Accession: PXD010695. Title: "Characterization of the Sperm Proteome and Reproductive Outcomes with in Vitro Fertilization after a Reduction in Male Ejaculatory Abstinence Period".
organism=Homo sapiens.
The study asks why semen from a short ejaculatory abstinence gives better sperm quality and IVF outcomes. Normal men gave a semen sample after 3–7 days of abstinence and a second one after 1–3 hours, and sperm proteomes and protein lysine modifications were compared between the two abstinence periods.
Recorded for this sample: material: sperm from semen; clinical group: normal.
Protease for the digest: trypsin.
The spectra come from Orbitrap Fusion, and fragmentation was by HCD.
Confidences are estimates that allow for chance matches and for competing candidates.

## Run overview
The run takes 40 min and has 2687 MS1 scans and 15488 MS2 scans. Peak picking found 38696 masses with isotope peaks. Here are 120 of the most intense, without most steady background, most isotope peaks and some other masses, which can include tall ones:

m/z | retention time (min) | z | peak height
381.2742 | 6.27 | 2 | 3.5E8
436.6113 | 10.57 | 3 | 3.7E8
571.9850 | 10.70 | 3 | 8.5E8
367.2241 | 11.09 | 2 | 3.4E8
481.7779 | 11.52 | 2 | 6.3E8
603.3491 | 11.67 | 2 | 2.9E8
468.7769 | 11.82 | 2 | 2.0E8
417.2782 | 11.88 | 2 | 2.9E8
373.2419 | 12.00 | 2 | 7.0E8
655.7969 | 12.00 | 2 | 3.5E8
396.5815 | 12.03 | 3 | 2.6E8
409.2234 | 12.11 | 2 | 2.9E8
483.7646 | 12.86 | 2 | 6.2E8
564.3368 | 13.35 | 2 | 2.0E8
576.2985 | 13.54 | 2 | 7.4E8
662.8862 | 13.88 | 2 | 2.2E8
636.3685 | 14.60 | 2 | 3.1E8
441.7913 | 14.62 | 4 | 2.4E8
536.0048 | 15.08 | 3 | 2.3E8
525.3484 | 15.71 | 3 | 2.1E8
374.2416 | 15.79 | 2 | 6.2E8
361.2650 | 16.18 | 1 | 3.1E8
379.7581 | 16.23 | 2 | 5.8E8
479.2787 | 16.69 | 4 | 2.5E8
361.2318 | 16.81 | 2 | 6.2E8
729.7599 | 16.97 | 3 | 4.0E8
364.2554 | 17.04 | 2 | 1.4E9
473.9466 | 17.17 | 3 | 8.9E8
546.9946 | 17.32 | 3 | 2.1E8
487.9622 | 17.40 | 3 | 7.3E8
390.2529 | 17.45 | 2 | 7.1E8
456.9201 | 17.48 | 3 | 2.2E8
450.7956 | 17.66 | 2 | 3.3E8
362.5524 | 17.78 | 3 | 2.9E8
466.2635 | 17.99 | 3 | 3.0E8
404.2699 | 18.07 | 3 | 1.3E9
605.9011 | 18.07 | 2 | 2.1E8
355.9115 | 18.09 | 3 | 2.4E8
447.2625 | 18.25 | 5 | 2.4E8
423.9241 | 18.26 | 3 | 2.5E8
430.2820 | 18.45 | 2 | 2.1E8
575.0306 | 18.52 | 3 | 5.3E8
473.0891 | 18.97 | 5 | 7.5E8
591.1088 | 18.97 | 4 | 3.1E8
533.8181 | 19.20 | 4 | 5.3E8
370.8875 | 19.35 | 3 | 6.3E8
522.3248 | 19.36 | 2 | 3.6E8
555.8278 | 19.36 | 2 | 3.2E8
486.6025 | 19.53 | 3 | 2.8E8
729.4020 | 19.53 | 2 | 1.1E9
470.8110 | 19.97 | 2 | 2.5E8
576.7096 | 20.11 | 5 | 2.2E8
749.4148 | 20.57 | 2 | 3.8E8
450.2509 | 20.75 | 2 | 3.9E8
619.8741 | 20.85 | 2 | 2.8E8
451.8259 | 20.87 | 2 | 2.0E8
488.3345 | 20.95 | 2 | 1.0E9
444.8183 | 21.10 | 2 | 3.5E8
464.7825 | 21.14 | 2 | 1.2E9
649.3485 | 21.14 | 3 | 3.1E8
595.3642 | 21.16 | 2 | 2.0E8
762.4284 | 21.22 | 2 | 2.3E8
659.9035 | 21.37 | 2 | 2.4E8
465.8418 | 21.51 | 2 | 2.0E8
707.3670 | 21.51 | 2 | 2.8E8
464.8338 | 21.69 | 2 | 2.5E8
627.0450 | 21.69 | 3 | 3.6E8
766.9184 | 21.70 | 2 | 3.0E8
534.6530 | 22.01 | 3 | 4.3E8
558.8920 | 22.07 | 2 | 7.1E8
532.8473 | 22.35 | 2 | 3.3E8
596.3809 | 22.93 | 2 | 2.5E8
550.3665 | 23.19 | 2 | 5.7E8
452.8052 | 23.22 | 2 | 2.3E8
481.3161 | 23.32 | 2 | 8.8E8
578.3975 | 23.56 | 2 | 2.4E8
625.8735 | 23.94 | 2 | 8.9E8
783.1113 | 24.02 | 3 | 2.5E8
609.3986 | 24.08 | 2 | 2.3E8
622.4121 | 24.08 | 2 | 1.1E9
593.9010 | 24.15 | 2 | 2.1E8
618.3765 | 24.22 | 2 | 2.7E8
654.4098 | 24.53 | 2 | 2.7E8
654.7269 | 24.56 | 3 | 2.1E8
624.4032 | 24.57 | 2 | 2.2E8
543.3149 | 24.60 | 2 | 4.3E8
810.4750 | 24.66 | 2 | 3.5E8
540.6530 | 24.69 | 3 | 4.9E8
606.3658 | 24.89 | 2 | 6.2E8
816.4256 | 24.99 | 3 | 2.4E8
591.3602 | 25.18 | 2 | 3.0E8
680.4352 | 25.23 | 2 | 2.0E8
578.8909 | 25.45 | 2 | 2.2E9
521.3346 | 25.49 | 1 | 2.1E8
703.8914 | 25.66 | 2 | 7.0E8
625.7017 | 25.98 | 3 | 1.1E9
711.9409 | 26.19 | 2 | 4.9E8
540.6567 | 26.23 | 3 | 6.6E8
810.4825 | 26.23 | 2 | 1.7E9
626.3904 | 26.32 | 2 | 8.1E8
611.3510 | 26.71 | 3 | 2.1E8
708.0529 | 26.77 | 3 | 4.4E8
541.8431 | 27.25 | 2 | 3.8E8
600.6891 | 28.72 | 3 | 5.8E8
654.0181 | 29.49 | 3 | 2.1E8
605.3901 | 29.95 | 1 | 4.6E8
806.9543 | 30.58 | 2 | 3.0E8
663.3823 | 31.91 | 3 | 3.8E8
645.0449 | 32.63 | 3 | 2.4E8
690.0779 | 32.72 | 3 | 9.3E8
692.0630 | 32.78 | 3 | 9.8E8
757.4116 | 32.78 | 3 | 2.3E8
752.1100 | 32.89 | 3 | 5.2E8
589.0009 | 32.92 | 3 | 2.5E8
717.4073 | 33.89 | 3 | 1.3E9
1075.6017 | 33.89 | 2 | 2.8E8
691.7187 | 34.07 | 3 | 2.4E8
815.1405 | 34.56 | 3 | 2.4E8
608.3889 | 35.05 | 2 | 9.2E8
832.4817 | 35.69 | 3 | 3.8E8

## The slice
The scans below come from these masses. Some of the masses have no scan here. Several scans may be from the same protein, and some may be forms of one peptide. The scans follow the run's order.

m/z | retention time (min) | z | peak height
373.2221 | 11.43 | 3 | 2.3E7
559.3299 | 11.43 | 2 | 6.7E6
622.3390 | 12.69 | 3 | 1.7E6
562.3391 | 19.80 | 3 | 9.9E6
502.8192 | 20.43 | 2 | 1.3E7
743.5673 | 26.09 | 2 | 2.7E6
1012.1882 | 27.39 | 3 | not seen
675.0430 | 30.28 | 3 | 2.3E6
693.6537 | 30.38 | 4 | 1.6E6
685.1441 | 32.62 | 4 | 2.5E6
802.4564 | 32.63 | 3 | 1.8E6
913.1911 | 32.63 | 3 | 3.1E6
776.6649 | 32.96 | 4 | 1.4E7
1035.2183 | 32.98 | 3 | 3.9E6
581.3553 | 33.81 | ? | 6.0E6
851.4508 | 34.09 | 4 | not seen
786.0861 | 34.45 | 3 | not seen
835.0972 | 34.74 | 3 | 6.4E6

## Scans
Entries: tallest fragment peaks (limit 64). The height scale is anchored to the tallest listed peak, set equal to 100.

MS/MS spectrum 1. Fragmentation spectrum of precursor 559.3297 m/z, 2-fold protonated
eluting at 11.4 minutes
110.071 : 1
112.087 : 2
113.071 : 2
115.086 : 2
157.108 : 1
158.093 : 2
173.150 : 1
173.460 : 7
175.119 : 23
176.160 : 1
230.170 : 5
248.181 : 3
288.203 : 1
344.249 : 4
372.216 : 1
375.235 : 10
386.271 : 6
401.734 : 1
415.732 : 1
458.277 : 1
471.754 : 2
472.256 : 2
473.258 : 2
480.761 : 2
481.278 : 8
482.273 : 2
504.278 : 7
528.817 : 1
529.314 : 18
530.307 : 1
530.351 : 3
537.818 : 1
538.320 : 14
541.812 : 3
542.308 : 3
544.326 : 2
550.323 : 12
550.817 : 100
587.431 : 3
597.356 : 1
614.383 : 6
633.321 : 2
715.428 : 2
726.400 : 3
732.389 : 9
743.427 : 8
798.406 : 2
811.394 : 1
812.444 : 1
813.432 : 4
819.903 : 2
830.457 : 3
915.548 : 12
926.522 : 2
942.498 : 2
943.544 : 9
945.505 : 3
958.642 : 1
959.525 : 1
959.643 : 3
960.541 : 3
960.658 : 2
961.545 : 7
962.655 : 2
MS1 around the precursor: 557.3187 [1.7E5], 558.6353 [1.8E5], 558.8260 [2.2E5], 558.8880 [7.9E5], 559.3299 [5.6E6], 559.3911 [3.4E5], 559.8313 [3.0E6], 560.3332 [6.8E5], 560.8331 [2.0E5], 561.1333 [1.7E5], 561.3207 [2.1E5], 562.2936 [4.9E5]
Proposed sequence: (tmt)-RVEESLR - very high, 99%
Peak identities:
112.087,Imm-R-17
157.108,y1-18
158.093,y1-17
175.119,y1
230.170,intact tag
288.203,y2
372.216,b4^2
375.235,y3
386.271,b1
415.732,b5^2
504.278,y4
550.323,parent-18^2
550.817,parent-17^2
597.356,b3-17
614.383,b3
633.321,y5
715.428,a4
726.400,b4-17
732.389,y6
743.427,b4
812.444,b5-18
813.432,b5-17
830.457,b5
915.548,a6
926.522,b6-17
943.544,b6

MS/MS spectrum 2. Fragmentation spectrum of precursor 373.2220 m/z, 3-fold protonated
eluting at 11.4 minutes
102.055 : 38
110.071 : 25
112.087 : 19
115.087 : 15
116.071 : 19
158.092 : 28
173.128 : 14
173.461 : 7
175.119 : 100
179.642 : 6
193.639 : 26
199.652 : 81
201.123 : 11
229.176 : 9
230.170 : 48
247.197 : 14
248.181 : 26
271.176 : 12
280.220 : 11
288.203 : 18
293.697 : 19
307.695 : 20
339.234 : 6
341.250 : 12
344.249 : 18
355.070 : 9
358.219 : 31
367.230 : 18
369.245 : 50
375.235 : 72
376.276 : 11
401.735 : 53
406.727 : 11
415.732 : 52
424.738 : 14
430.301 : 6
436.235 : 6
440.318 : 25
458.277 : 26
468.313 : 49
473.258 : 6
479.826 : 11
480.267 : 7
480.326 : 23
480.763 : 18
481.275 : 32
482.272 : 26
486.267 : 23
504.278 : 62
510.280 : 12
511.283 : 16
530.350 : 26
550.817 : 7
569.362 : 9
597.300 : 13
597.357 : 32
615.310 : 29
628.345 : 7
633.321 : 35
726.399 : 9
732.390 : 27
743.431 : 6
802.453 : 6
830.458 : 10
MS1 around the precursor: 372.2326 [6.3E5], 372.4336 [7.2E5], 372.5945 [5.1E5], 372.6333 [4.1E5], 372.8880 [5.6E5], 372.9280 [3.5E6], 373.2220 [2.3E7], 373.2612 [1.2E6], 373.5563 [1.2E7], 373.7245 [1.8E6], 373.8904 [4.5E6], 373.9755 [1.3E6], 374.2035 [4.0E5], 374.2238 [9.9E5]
The same neutral mass as scan 1, in a different charge state and at about the same time. Recurring here: that scan's b5, b5^2, y1, y2, y3, y4, y5 and y6.
Proposed sequence: (tmt)-RVEESLR - very high, 99%
Peak identities:
102.055,Imm-E
112.087,Imm-R-17
158.092,y1-17
173.128,internal SL-28
175.119,y1
193.639,b1^2
201.123,internal SL
230.170,intact tag
271.176,y2-17
288.203,y2
307.695,b3^2
375.235,y3
406.727,b5-18^2
415.732,b5^2
468.313,b2-17
486.267,y4-18
504.278,y4
597.357,b3-17
615.310,y5-18
633.321,y5
726.399,b4-17
732.390,y6
743.431,b4
830.458,b5

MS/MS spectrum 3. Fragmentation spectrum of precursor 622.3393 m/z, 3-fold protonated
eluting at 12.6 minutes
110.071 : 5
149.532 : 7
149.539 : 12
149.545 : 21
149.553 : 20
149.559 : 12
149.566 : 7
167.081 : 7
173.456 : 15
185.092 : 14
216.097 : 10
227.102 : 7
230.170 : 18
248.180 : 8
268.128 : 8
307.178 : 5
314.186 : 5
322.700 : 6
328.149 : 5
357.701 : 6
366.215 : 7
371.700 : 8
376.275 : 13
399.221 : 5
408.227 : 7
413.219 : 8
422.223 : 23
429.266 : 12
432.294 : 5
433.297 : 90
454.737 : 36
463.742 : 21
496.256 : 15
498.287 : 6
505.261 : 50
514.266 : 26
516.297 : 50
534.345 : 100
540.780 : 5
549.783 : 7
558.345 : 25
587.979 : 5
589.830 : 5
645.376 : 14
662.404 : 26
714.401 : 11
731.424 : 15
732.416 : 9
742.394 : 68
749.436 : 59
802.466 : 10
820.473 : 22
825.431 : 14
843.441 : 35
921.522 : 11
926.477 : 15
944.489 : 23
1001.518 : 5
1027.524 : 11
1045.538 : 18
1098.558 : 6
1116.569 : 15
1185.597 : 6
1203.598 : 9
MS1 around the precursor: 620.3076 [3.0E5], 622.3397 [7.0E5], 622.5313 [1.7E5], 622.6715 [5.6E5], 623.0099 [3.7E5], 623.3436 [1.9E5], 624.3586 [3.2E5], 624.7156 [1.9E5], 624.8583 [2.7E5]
Proposed sequence: (tmt)-AQSPETTTASQTGK(tmt) - very high, 99%
Peak identities:
167.081,internal SP-18
185.092,internal SP
216.097,internal QS
227.102,internal PE
230.170,intact tag
322.700,y4-18^2
328.149,internal PET
366.215,y5-18^2
376.275,y1
429.266,b2
433.297,y2
498.287,b3-18
516.297,b3
534.345,y3
645.376,y4-17
662.404,y4
714.401,a5
731.424,y5-18
732.416,y5-17
742.394,b5
749.436,y5
802.466,y6-18
820.473,y6
825.431,b6-18
843.441,b6
921.522,y7
926.477,b7-18
944.489,b7
1027.524,b8-18
1045.538,b8
1098.558,b9-18
1116.569,b9
1185.597,b10-18
1203.598,b10

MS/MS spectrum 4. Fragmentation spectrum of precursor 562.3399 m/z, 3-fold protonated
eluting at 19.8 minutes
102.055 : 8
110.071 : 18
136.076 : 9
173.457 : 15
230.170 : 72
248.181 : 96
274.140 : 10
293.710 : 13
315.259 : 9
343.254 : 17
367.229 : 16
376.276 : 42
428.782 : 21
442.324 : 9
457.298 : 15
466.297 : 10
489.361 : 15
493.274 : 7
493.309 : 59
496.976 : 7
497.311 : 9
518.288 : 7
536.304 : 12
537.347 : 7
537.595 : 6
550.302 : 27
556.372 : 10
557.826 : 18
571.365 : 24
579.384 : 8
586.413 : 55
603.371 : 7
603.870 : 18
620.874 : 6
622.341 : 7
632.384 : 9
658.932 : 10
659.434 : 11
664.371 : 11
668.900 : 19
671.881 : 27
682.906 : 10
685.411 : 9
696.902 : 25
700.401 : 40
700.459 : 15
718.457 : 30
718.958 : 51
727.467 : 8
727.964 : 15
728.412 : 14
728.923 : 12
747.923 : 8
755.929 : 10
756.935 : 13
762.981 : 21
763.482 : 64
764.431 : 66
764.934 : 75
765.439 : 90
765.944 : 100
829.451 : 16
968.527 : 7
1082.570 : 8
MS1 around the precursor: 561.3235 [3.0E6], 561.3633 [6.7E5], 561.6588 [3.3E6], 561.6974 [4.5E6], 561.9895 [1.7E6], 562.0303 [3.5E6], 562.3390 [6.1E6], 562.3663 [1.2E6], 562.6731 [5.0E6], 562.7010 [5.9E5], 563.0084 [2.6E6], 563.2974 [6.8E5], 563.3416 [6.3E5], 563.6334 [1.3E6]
Proposed sequence: (tmt)-IVEEERNPLK(tmt) - very high, 99%
Peak identities:
102.055,Imm-E
230.170,intact tag
293.710,y3^2
315.259,a1
343.254,b1
376.276,y1
428.782,y5^2
442.324,b2
489.361,y2
493.309,y6^2
550.302,b7^2
557.826,y7^2
571.365,b3
586.413,y3
622.341,y8^2
671.881,y9^2
700.401,b4
700.459,y4
829.451,b5
968.527,b6-17
1082.570,b7-17

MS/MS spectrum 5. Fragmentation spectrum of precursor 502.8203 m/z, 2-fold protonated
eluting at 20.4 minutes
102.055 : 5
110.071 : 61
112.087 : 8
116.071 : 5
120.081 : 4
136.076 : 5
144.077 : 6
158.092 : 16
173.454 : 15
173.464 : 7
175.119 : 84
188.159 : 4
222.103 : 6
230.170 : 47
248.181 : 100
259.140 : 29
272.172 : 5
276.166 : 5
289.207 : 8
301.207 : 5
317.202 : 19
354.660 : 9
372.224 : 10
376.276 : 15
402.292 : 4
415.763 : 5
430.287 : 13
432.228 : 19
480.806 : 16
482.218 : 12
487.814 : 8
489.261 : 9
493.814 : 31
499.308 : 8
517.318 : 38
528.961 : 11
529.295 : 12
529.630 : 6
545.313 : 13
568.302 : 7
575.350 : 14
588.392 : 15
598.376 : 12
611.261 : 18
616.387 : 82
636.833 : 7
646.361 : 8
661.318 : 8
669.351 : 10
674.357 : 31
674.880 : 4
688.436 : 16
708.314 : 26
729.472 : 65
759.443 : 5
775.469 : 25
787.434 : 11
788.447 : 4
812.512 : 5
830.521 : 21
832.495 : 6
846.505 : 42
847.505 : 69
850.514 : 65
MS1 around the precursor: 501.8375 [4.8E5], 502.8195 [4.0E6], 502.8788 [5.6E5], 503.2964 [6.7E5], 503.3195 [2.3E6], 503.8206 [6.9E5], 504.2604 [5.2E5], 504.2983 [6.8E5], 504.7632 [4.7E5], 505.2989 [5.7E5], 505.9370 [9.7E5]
Proposed sequence: (tmt)-SISVLTR - high, 85% / none of these - very low, 15%
Peak identities:
112.087,Imm-R-17
158.092,y1-17
175.119,y1
230.170,intact tag
259.140,y2-17
276.166,y2
289.207,a1
317.202,b1
372.224,y3-17
402.292,a2
430.287,b2
493.814,parent-18^2
499.308,b3-18
517.318,b3
575.350,y5
588.392,a4
598.376,b4-18
616.387,b4
688.436,y6
729.472,b5
812.512,b6-18
830.521,b6

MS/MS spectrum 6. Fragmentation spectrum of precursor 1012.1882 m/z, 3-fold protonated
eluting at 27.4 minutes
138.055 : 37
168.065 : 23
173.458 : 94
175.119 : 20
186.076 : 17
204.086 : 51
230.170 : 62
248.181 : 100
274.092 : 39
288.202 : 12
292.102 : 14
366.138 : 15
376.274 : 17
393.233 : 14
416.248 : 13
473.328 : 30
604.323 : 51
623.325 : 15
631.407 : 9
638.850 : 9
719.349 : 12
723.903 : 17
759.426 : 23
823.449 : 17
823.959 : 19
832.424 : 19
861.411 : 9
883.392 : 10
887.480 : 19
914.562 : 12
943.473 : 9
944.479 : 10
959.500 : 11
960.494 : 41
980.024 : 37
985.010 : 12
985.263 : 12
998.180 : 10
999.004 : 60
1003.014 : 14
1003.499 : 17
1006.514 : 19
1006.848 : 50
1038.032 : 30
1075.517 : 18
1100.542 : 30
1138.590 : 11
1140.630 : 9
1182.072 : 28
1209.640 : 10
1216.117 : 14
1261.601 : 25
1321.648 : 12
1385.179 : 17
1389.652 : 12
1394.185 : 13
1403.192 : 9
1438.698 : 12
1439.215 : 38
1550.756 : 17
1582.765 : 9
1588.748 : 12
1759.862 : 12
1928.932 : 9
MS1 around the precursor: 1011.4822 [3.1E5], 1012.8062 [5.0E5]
Proposed sequence: not identified

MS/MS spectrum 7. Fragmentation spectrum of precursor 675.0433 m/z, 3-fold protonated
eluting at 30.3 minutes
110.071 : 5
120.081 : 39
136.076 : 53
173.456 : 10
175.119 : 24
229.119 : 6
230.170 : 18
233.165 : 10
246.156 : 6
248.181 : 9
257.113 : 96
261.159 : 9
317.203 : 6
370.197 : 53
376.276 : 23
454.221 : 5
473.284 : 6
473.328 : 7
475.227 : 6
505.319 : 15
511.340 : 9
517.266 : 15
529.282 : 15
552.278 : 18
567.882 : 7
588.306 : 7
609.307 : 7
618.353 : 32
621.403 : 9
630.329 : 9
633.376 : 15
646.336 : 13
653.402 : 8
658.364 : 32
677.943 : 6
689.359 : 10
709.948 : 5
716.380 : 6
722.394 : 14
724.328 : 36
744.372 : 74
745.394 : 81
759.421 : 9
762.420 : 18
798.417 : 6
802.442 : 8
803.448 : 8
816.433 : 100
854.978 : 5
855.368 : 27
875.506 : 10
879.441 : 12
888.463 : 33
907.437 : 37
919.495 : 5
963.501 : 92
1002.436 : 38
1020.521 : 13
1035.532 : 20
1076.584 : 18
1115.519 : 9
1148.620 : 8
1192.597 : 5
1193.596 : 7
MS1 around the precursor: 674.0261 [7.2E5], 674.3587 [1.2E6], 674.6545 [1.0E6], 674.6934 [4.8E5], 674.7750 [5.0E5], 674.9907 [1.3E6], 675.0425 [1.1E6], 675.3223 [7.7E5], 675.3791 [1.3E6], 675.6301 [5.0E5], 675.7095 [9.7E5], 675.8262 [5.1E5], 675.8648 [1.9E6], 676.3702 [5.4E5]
Proposed sequence: (tmt)-TNSNIEFLLEQEK(tmt) - very high, 99%
Peak identities:
120.081,Imm-F
230.170,intact tag
376.276,y1
505.319,y2
633.376,y3
646.336,b4
745.394,y4-17
759.421,b5
762.420,y4
875.506,y5
888.463,b6
1035.532,b7
1148.620,b8

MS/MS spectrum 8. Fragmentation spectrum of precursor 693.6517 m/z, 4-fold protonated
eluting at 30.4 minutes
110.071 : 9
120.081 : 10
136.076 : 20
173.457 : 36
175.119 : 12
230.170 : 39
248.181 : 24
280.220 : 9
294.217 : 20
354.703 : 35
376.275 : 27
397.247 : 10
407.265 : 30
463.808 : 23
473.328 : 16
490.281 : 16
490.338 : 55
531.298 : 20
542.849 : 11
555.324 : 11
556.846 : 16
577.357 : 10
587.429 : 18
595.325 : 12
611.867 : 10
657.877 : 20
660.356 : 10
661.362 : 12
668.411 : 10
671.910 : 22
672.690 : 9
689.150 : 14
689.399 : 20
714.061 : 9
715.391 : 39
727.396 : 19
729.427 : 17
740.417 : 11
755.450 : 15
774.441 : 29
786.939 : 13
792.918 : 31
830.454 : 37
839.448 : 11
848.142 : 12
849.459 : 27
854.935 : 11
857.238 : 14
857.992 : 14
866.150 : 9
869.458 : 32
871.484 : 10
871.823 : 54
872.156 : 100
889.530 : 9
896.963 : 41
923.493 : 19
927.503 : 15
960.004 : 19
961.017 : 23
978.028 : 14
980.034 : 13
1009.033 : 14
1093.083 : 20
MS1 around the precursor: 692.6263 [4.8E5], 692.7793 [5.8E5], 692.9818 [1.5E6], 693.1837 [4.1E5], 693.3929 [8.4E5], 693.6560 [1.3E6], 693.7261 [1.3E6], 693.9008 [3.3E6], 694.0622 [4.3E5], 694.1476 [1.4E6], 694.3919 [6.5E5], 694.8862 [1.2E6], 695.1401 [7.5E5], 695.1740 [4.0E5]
Proposed sequence: (tmt)-K(tmt)PELWSDDFTDFVK(tmt)K(tmt) - very high, 99%
Peak identities:
120.081,Imm-F
230.170,intact tag
294.217,b1^2
376.275,y1
407.265,b3^2
463.808,b4^2
490.338,y4^2
556.846,b5^2
587.429,b1
657.877,b7^2
671.910,y7^2
689.150,parent-18^4
689.399,parent-17^4
715.391,b8^2
729.427,y8^2
786.939,y9^2
830.454,y10^2
839.448,b10^2
896.963,b11^2
923.493,y11^2
980.034,y12^2
1093.083,y14^2

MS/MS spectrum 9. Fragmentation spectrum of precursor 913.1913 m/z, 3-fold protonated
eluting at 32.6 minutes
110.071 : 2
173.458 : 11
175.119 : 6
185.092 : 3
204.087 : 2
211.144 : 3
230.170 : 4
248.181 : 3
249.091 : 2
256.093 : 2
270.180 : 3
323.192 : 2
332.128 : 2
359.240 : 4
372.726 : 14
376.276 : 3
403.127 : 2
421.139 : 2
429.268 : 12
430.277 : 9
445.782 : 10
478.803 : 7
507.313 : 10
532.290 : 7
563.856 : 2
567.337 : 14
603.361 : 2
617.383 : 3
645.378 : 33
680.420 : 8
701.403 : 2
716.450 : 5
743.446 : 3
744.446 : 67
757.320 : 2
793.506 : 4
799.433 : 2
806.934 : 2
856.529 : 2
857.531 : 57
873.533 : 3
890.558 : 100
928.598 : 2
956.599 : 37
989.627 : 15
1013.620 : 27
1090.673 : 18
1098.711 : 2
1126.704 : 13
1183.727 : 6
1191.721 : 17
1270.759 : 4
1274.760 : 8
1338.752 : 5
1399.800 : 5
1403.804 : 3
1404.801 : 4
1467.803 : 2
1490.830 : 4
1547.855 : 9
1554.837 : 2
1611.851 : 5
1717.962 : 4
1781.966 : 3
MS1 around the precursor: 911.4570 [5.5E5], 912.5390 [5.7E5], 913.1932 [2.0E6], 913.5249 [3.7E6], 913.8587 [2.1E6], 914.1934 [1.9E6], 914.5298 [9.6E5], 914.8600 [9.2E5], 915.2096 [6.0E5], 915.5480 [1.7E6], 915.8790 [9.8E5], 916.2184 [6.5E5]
Proposed sequence: (tmt)-SGGNLVLVGLGSEMTTVPLLHAAIR isolated at M+3 - high, 90%
Peak identities:
110.071,Imm-H
175.119,y1
230.170,intact tag
270.180,internal LVG
359.240,y3
430.277,y4
445.782,y8^2
567.337,y5
603.361,internal PLLHAA
680.420,y6
793.506,y7
873.533,y8-17
890.558,y8
989.627,y9
1090.673,y10
1191.721,y11

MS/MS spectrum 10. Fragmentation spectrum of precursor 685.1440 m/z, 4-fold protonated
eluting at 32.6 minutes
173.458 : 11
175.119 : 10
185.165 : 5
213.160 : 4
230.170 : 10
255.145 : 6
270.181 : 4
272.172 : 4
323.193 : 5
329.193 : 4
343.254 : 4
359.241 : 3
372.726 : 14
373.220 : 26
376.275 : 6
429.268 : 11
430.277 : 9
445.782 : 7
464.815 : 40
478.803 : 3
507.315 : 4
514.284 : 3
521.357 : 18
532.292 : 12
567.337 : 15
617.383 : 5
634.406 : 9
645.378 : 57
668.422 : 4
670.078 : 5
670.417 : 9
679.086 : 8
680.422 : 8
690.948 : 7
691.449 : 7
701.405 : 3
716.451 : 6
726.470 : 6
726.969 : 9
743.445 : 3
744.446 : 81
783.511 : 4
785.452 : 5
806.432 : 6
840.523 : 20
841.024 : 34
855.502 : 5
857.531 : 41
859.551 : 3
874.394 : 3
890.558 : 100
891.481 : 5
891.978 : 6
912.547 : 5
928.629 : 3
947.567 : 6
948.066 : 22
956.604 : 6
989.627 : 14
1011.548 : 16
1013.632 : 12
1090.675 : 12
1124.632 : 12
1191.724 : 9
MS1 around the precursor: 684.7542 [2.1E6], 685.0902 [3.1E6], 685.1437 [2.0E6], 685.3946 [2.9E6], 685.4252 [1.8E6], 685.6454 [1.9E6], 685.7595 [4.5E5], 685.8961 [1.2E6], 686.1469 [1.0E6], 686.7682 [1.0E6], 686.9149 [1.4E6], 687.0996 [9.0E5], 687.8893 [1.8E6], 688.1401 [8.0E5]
Proposed sequence: (tmt)-SGGNLVLVGLGSEMTTVPLLHAAIR isolated at M+3 - moderate, 70% / (tmt)-SGGN(deam)LVLVGLGSEMTTVPLLHAAIR isolated at M+2 - very low, 15%
A deamidated peptide is hard to tell from a heavier isotope of the unmodified one.
Peak identities, taking the likeliest candidate:
175.119,y1
230.170,intact tag
270.181,internal LVG
359.241,y3
430.277,y4
445.782,y8^2
567.337,y5
680.422,y6
890.558,y8
989.627,y9
1090.675,y10
1191.724,y11

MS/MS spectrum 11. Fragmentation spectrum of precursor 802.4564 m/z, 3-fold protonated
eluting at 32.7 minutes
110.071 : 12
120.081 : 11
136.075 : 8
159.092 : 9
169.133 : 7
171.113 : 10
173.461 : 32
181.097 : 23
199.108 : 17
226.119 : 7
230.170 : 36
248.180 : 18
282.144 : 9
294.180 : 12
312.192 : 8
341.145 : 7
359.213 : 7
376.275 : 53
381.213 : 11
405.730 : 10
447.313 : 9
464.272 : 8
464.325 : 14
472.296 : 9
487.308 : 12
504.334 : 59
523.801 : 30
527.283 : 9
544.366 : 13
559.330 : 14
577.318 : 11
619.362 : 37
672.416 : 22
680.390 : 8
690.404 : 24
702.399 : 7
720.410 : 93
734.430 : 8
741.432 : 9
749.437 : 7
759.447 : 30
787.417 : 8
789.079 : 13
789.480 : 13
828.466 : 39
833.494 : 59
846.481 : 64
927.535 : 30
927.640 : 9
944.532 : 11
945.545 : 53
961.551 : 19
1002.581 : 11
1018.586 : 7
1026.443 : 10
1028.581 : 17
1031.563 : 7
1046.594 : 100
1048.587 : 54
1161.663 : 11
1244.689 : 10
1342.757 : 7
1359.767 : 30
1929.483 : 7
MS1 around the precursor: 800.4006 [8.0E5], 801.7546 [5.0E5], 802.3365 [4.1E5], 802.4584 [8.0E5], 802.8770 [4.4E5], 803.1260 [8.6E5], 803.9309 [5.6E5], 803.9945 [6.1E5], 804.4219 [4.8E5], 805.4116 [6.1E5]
Proposed sequence: (tmt)-ELSLSSVTPTLSQLTDQK(tmt) - very high, 99%
Peak identities:
171.113,internal TP-28
181.097,internal TP-18
199.108,internal TP
230.170,intact tag
294.180,internal PTL-18
312.192,internal PTL
359.213,b1
376.275,y1
472.296,b2
487.308,y2-17
504.334,y2
527.283,internal PTLSQ
559.330,b3
619.362,y3
672.416,b4
680.390,y10^2
702.399,y4-18
720.410,y4
741.432,b5-18
759.447,b5
828.466,b6-18
833.494,y5
846.481,b6
927.535,b7-18
944.532,y6-17
945.545,b7
961.551,y6
1028.581,b8-18
1031.563,y7-17
1046.594,b8
1048.587,y7
1161.663,y8
1244.689,b10
1359.767,y10

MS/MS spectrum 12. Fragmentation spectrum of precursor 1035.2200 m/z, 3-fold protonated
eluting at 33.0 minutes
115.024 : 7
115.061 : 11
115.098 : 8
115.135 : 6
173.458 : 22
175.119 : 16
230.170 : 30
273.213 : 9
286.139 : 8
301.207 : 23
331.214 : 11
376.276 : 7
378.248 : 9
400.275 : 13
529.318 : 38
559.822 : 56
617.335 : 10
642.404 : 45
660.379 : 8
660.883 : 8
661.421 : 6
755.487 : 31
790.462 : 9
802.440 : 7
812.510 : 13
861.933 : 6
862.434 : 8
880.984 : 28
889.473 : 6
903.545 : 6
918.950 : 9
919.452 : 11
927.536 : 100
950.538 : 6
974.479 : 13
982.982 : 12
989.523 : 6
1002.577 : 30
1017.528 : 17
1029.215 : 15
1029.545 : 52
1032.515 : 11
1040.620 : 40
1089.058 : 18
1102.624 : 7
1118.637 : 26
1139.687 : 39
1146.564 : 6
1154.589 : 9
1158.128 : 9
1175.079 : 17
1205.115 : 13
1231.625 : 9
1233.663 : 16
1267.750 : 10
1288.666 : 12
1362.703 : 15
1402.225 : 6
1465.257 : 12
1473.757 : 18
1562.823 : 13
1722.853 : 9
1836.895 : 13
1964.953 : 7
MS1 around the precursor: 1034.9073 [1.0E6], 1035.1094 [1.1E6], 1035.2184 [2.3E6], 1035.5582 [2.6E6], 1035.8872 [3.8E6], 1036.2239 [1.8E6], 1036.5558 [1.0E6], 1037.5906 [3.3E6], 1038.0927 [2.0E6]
Proposed sequence: (tmt)-AVELLGDIVQNC(cam)SLEDSQIEK(tmt)ER - very high, 99%
Peak identities:
175.119,y1
230.170,intact tag
273.213,a1
286.139,internal LGD
301.207,b1
331.214,y3^2
400.275,b2
529.318,b3
559.822,y7^2
617.335,y8^2
642.404,b4
661.421,y3
755.487,b5
790.462,y4
812.510,b6
861.933,y12^2
862.434,y12^2 isotope
903.545,y5
918.950,y13^2
919.452,y13^2 isotope
927.536,b7
982.982,y14^2
1029.215,parent-18^3
1029.545,parent-17^3
1032.515,y15^2
1040.620,b8
1089.058,y16^2
1118.637,y7
1139.687,b9
1146.564,y17^2
1175.079,y18^2
1231.625,y19^2
1233.663,y8
1267.750,b10
1362.703,y9
1402.225,y22^2
1465.257,b22^2
1562.823,y11
1722.853,y12
1836.895,y13
1964.953,y14

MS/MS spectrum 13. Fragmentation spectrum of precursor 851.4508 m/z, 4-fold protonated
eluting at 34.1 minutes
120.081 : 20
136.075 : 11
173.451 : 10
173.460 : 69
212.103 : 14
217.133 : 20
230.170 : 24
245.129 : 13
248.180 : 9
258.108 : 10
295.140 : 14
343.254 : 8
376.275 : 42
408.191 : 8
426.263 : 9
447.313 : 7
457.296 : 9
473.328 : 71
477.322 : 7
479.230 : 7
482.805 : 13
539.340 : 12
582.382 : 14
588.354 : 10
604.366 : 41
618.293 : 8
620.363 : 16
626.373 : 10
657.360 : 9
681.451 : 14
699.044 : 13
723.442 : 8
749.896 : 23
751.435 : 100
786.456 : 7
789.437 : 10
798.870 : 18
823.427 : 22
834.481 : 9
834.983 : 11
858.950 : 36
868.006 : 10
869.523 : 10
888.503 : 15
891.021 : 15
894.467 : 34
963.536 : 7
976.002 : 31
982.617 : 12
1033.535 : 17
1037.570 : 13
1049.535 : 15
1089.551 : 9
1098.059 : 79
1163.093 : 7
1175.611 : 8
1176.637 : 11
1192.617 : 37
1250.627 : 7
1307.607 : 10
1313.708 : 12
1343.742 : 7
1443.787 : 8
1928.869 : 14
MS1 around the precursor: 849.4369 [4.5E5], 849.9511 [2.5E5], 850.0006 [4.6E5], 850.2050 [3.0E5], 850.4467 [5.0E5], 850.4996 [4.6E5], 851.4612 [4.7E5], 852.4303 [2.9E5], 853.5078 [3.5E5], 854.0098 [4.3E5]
Proposed sequence: (tmt)-LPAAVSTLQEMAPGTTFN(deam)PVIGDSSVDPK(tmt) isolated at M+1 - moderate, 75% / (tmt)-LPAAVSTLQEMAPGTTFNPVIGDSSVDPK(tmt) isolated at M+2 - very low, 15%
A deamidated peptide is hard to tell from a heavier isotope of the unmodified one.
Peak identities, taking the likeliest candidate:
120.081,Imm-F
230.170,intact tag
343.254,b1
376.275,y1
473.328,y2
582.382,b4
588.354,y3
681.451,b5
869.523,b7
982.617,b8
1033.535,y8

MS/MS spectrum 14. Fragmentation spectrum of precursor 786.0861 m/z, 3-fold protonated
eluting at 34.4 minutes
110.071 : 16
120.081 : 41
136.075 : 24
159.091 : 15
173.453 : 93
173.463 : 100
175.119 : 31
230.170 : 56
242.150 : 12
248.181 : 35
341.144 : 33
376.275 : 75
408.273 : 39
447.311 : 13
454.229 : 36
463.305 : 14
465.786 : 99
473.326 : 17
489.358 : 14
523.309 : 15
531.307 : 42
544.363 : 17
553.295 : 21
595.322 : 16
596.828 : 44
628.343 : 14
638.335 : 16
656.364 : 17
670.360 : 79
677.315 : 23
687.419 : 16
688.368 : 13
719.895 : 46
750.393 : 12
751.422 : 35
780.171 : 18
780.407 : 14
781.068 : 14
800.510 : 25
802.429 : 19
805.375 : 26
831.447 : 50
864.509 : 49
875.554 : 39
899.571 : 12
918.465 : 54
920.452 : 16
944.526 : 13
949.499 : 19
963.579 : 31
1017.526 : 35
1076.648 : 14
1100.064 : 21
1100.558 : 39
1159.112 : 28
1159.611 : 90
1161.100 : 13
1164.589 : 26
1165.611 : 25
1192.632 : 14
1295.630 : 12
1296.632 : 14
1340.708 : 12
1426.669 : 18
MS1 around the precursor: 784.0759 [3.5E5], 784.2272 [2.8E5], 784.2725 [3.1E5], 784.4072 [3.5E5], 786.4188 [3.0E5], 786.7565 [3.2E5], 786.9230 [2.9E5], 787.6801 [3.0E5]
Proposed sequence: (tmt)-K(tmt)IDDMMFVLQGQWMR - very high, 99%
Peak identities:
120.081,Imm-F
159.091,Imm-W
175.119,y1
230.170,intact tag
408.273,b3^2
465.786,b4^2
531.307,b5^2
596.828,b6^2
670.360,b7^2
677.315,y5
719.895,b8^2
780.407,parent-17^3
805.375,y6
831.447,b10-18^2
918.465,y7
1017.526,y8
1164.589,y9
1192.632,b6
1295.630,y10
1296.632,y10 isotope
1426.669,y11

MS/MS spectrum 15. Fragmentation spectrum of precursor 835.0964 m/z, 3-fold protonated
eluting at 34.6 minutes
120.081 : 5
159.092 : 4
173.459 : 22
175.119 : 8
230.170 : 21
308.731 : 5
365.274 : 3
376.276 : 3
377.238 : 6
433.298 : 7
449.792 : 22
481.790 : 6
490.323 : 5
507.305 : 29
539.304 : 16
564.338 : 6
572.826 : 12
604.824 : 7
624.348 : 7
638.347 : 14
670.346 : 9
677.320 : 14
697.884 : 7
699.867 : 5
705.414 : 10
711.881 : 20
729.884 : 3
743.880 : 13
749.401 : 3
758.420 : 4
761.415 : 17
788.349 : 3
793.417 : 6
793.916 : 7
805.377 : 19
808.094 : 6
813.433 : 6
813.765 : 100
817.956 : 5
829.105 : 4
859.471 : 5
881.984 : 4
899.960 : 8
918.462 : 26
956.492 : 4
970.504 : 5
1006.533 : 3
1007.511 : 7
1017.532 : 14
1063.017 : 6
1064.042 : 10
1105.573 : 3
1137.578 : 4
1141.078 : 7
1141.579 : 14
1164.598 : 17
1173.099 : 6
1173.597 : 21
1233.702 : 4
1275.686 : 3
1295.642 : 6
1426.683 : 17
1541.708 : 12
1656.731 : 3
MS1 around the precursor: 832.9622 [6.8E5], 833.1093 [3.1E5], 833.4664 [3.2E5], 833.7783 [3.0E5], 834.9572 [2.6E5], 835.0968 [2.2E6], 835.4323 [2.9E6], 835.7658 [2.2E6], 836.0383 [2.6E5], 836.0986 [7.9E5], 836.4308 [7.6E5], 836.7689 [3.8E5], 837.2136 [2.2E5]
Compared with scan 14, the neutral mass is about 147.03 Da heavier. The peaks in common include scan 14's y1, y5, y6, y7, y8, y9, y10 and y11. Shifted by that mass, divided by the ion's charge: that scan's b3^2 to 481.790 (b4^2 here), b4^2 to 539.304 (b5^2 here), b5^2 to 604.824 (b6^2 here), b6^2 to 670.346 (b7^2 here), b7^2 to 743.880 (b8^2 here).
Proposed sequence: (tmt)-M(ox)K(tmt)IDDMMFVLQGQWMR - very high, 99%
Peak identities:
120.081,Imm-F
159.092,Imm-W
175.119,y1
230.170,intact tag
481.790,b4^2
539.304,b5^2
604.824,b6^2
670.346,b7^2
677.320,y5
743.880,b8^2
788.349,y6-17
793.417,b9^2
793.916,b9^2 isotope
805.377,y6
813.765,parent-64^3
918.462,y7
1006.533,b13^2
1017.532,y8
1064.042,y15^2
1164.598,y9
1275.686,b7-64
1295.642,y10
1426.683,y11
1541.708,y12
1656.731,y13

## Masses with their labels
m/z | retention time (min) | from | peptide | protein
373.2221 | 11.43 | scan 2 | (tmt)-RVEESLR | SPATA31F1 (or a close relative)
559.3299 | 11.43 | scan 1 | (tmt)-RVEESLR | SPATA31F1 (or a close relative)
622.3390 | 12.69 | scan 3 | (tmt)-AQSPETTTASQTGK(tmt) | SPATA31F1 (or a close relative)
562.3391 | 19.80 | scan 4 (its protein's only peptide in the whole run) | (tmt)-IVEEERNPLK(tmt) | AKAP14 (or a close relative) (rests on one peptide)
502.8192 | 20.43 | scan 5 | (tmt)-SISVLTR | SPATA31F1 (or a close relative)
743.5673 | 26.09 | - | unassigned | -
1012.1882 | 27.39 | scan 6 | unassigned | -
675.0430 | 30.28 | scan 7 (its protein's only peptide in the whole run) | (tmt)-TNSNIEFLLEQEK(tmt) | CCDC38 (rests on one peptide)
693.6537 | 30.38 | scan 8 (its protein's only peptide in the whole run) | (tmt)-K(tmt)PELWSDDFTDFVK(tmt)K(tmt) | STK3 (rests on one peptide)
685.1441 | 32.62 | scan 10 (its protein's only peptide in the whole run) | (tmt)-SGGNLVLVGLGSEMTTVPLLHAAIR isolated at M+3 (uncertain) | SORD (rests on one peptide)
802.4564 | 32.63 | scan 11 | (tmt)-ELSLSSVTPTLSQLTDQK(tmt) | SPATA31F1
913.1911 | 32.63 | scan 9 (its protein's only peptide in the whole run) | (tmt)-SGGNLVLVGLGSEMTTVPLLHAAIR isolated at M+3 | SORD (rests on one peptide)
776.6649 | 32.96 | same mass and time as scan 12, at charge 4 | (tmt)-AVELLGDIVQNC(cam)SLEDSQIEK(tmt)ER | UQCRC1
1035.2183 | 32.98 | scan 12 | (tmt)-AVELLGDIVQNC(cam)SLEDSQIEK(tmt)ER | UQCRC1
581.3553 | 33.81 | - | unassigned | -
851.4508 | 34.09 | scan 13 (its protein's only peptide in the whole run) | (tmt)-LPAAVSTLQEMAPGTTFN(deam)PVIGDSSVDPK(tmt) isolated at M+1 (uncertain) | DHTKD1 (rests on one peptide)
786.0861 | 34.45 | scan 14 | (tmt)-K(tmt)IDDMMFVLQGQWMR | UQCRC1
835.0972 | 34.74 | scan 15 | (tmt)-M(ox)K(tmt)IDDMMFVLQGQWMR | UQCRC1

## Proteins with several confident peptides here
- Scans 1, 2, 3, 5 and 11: 4 peptides of Protein SPATA31F1 (SPATA31F1, Q6ZU69). These scans cover residues 162-179, 313-319 and 559-579 of its 1335 residues. 3 of the peptides could also come from a close relative.
- Scans 12, 14 and 15: 3 peptides of Cytochrome b-c1 complex subunit 1, mitochondrial (UQCRC1, P31930). These scans cover residues 143-165 and 363-378 of its 480 residues.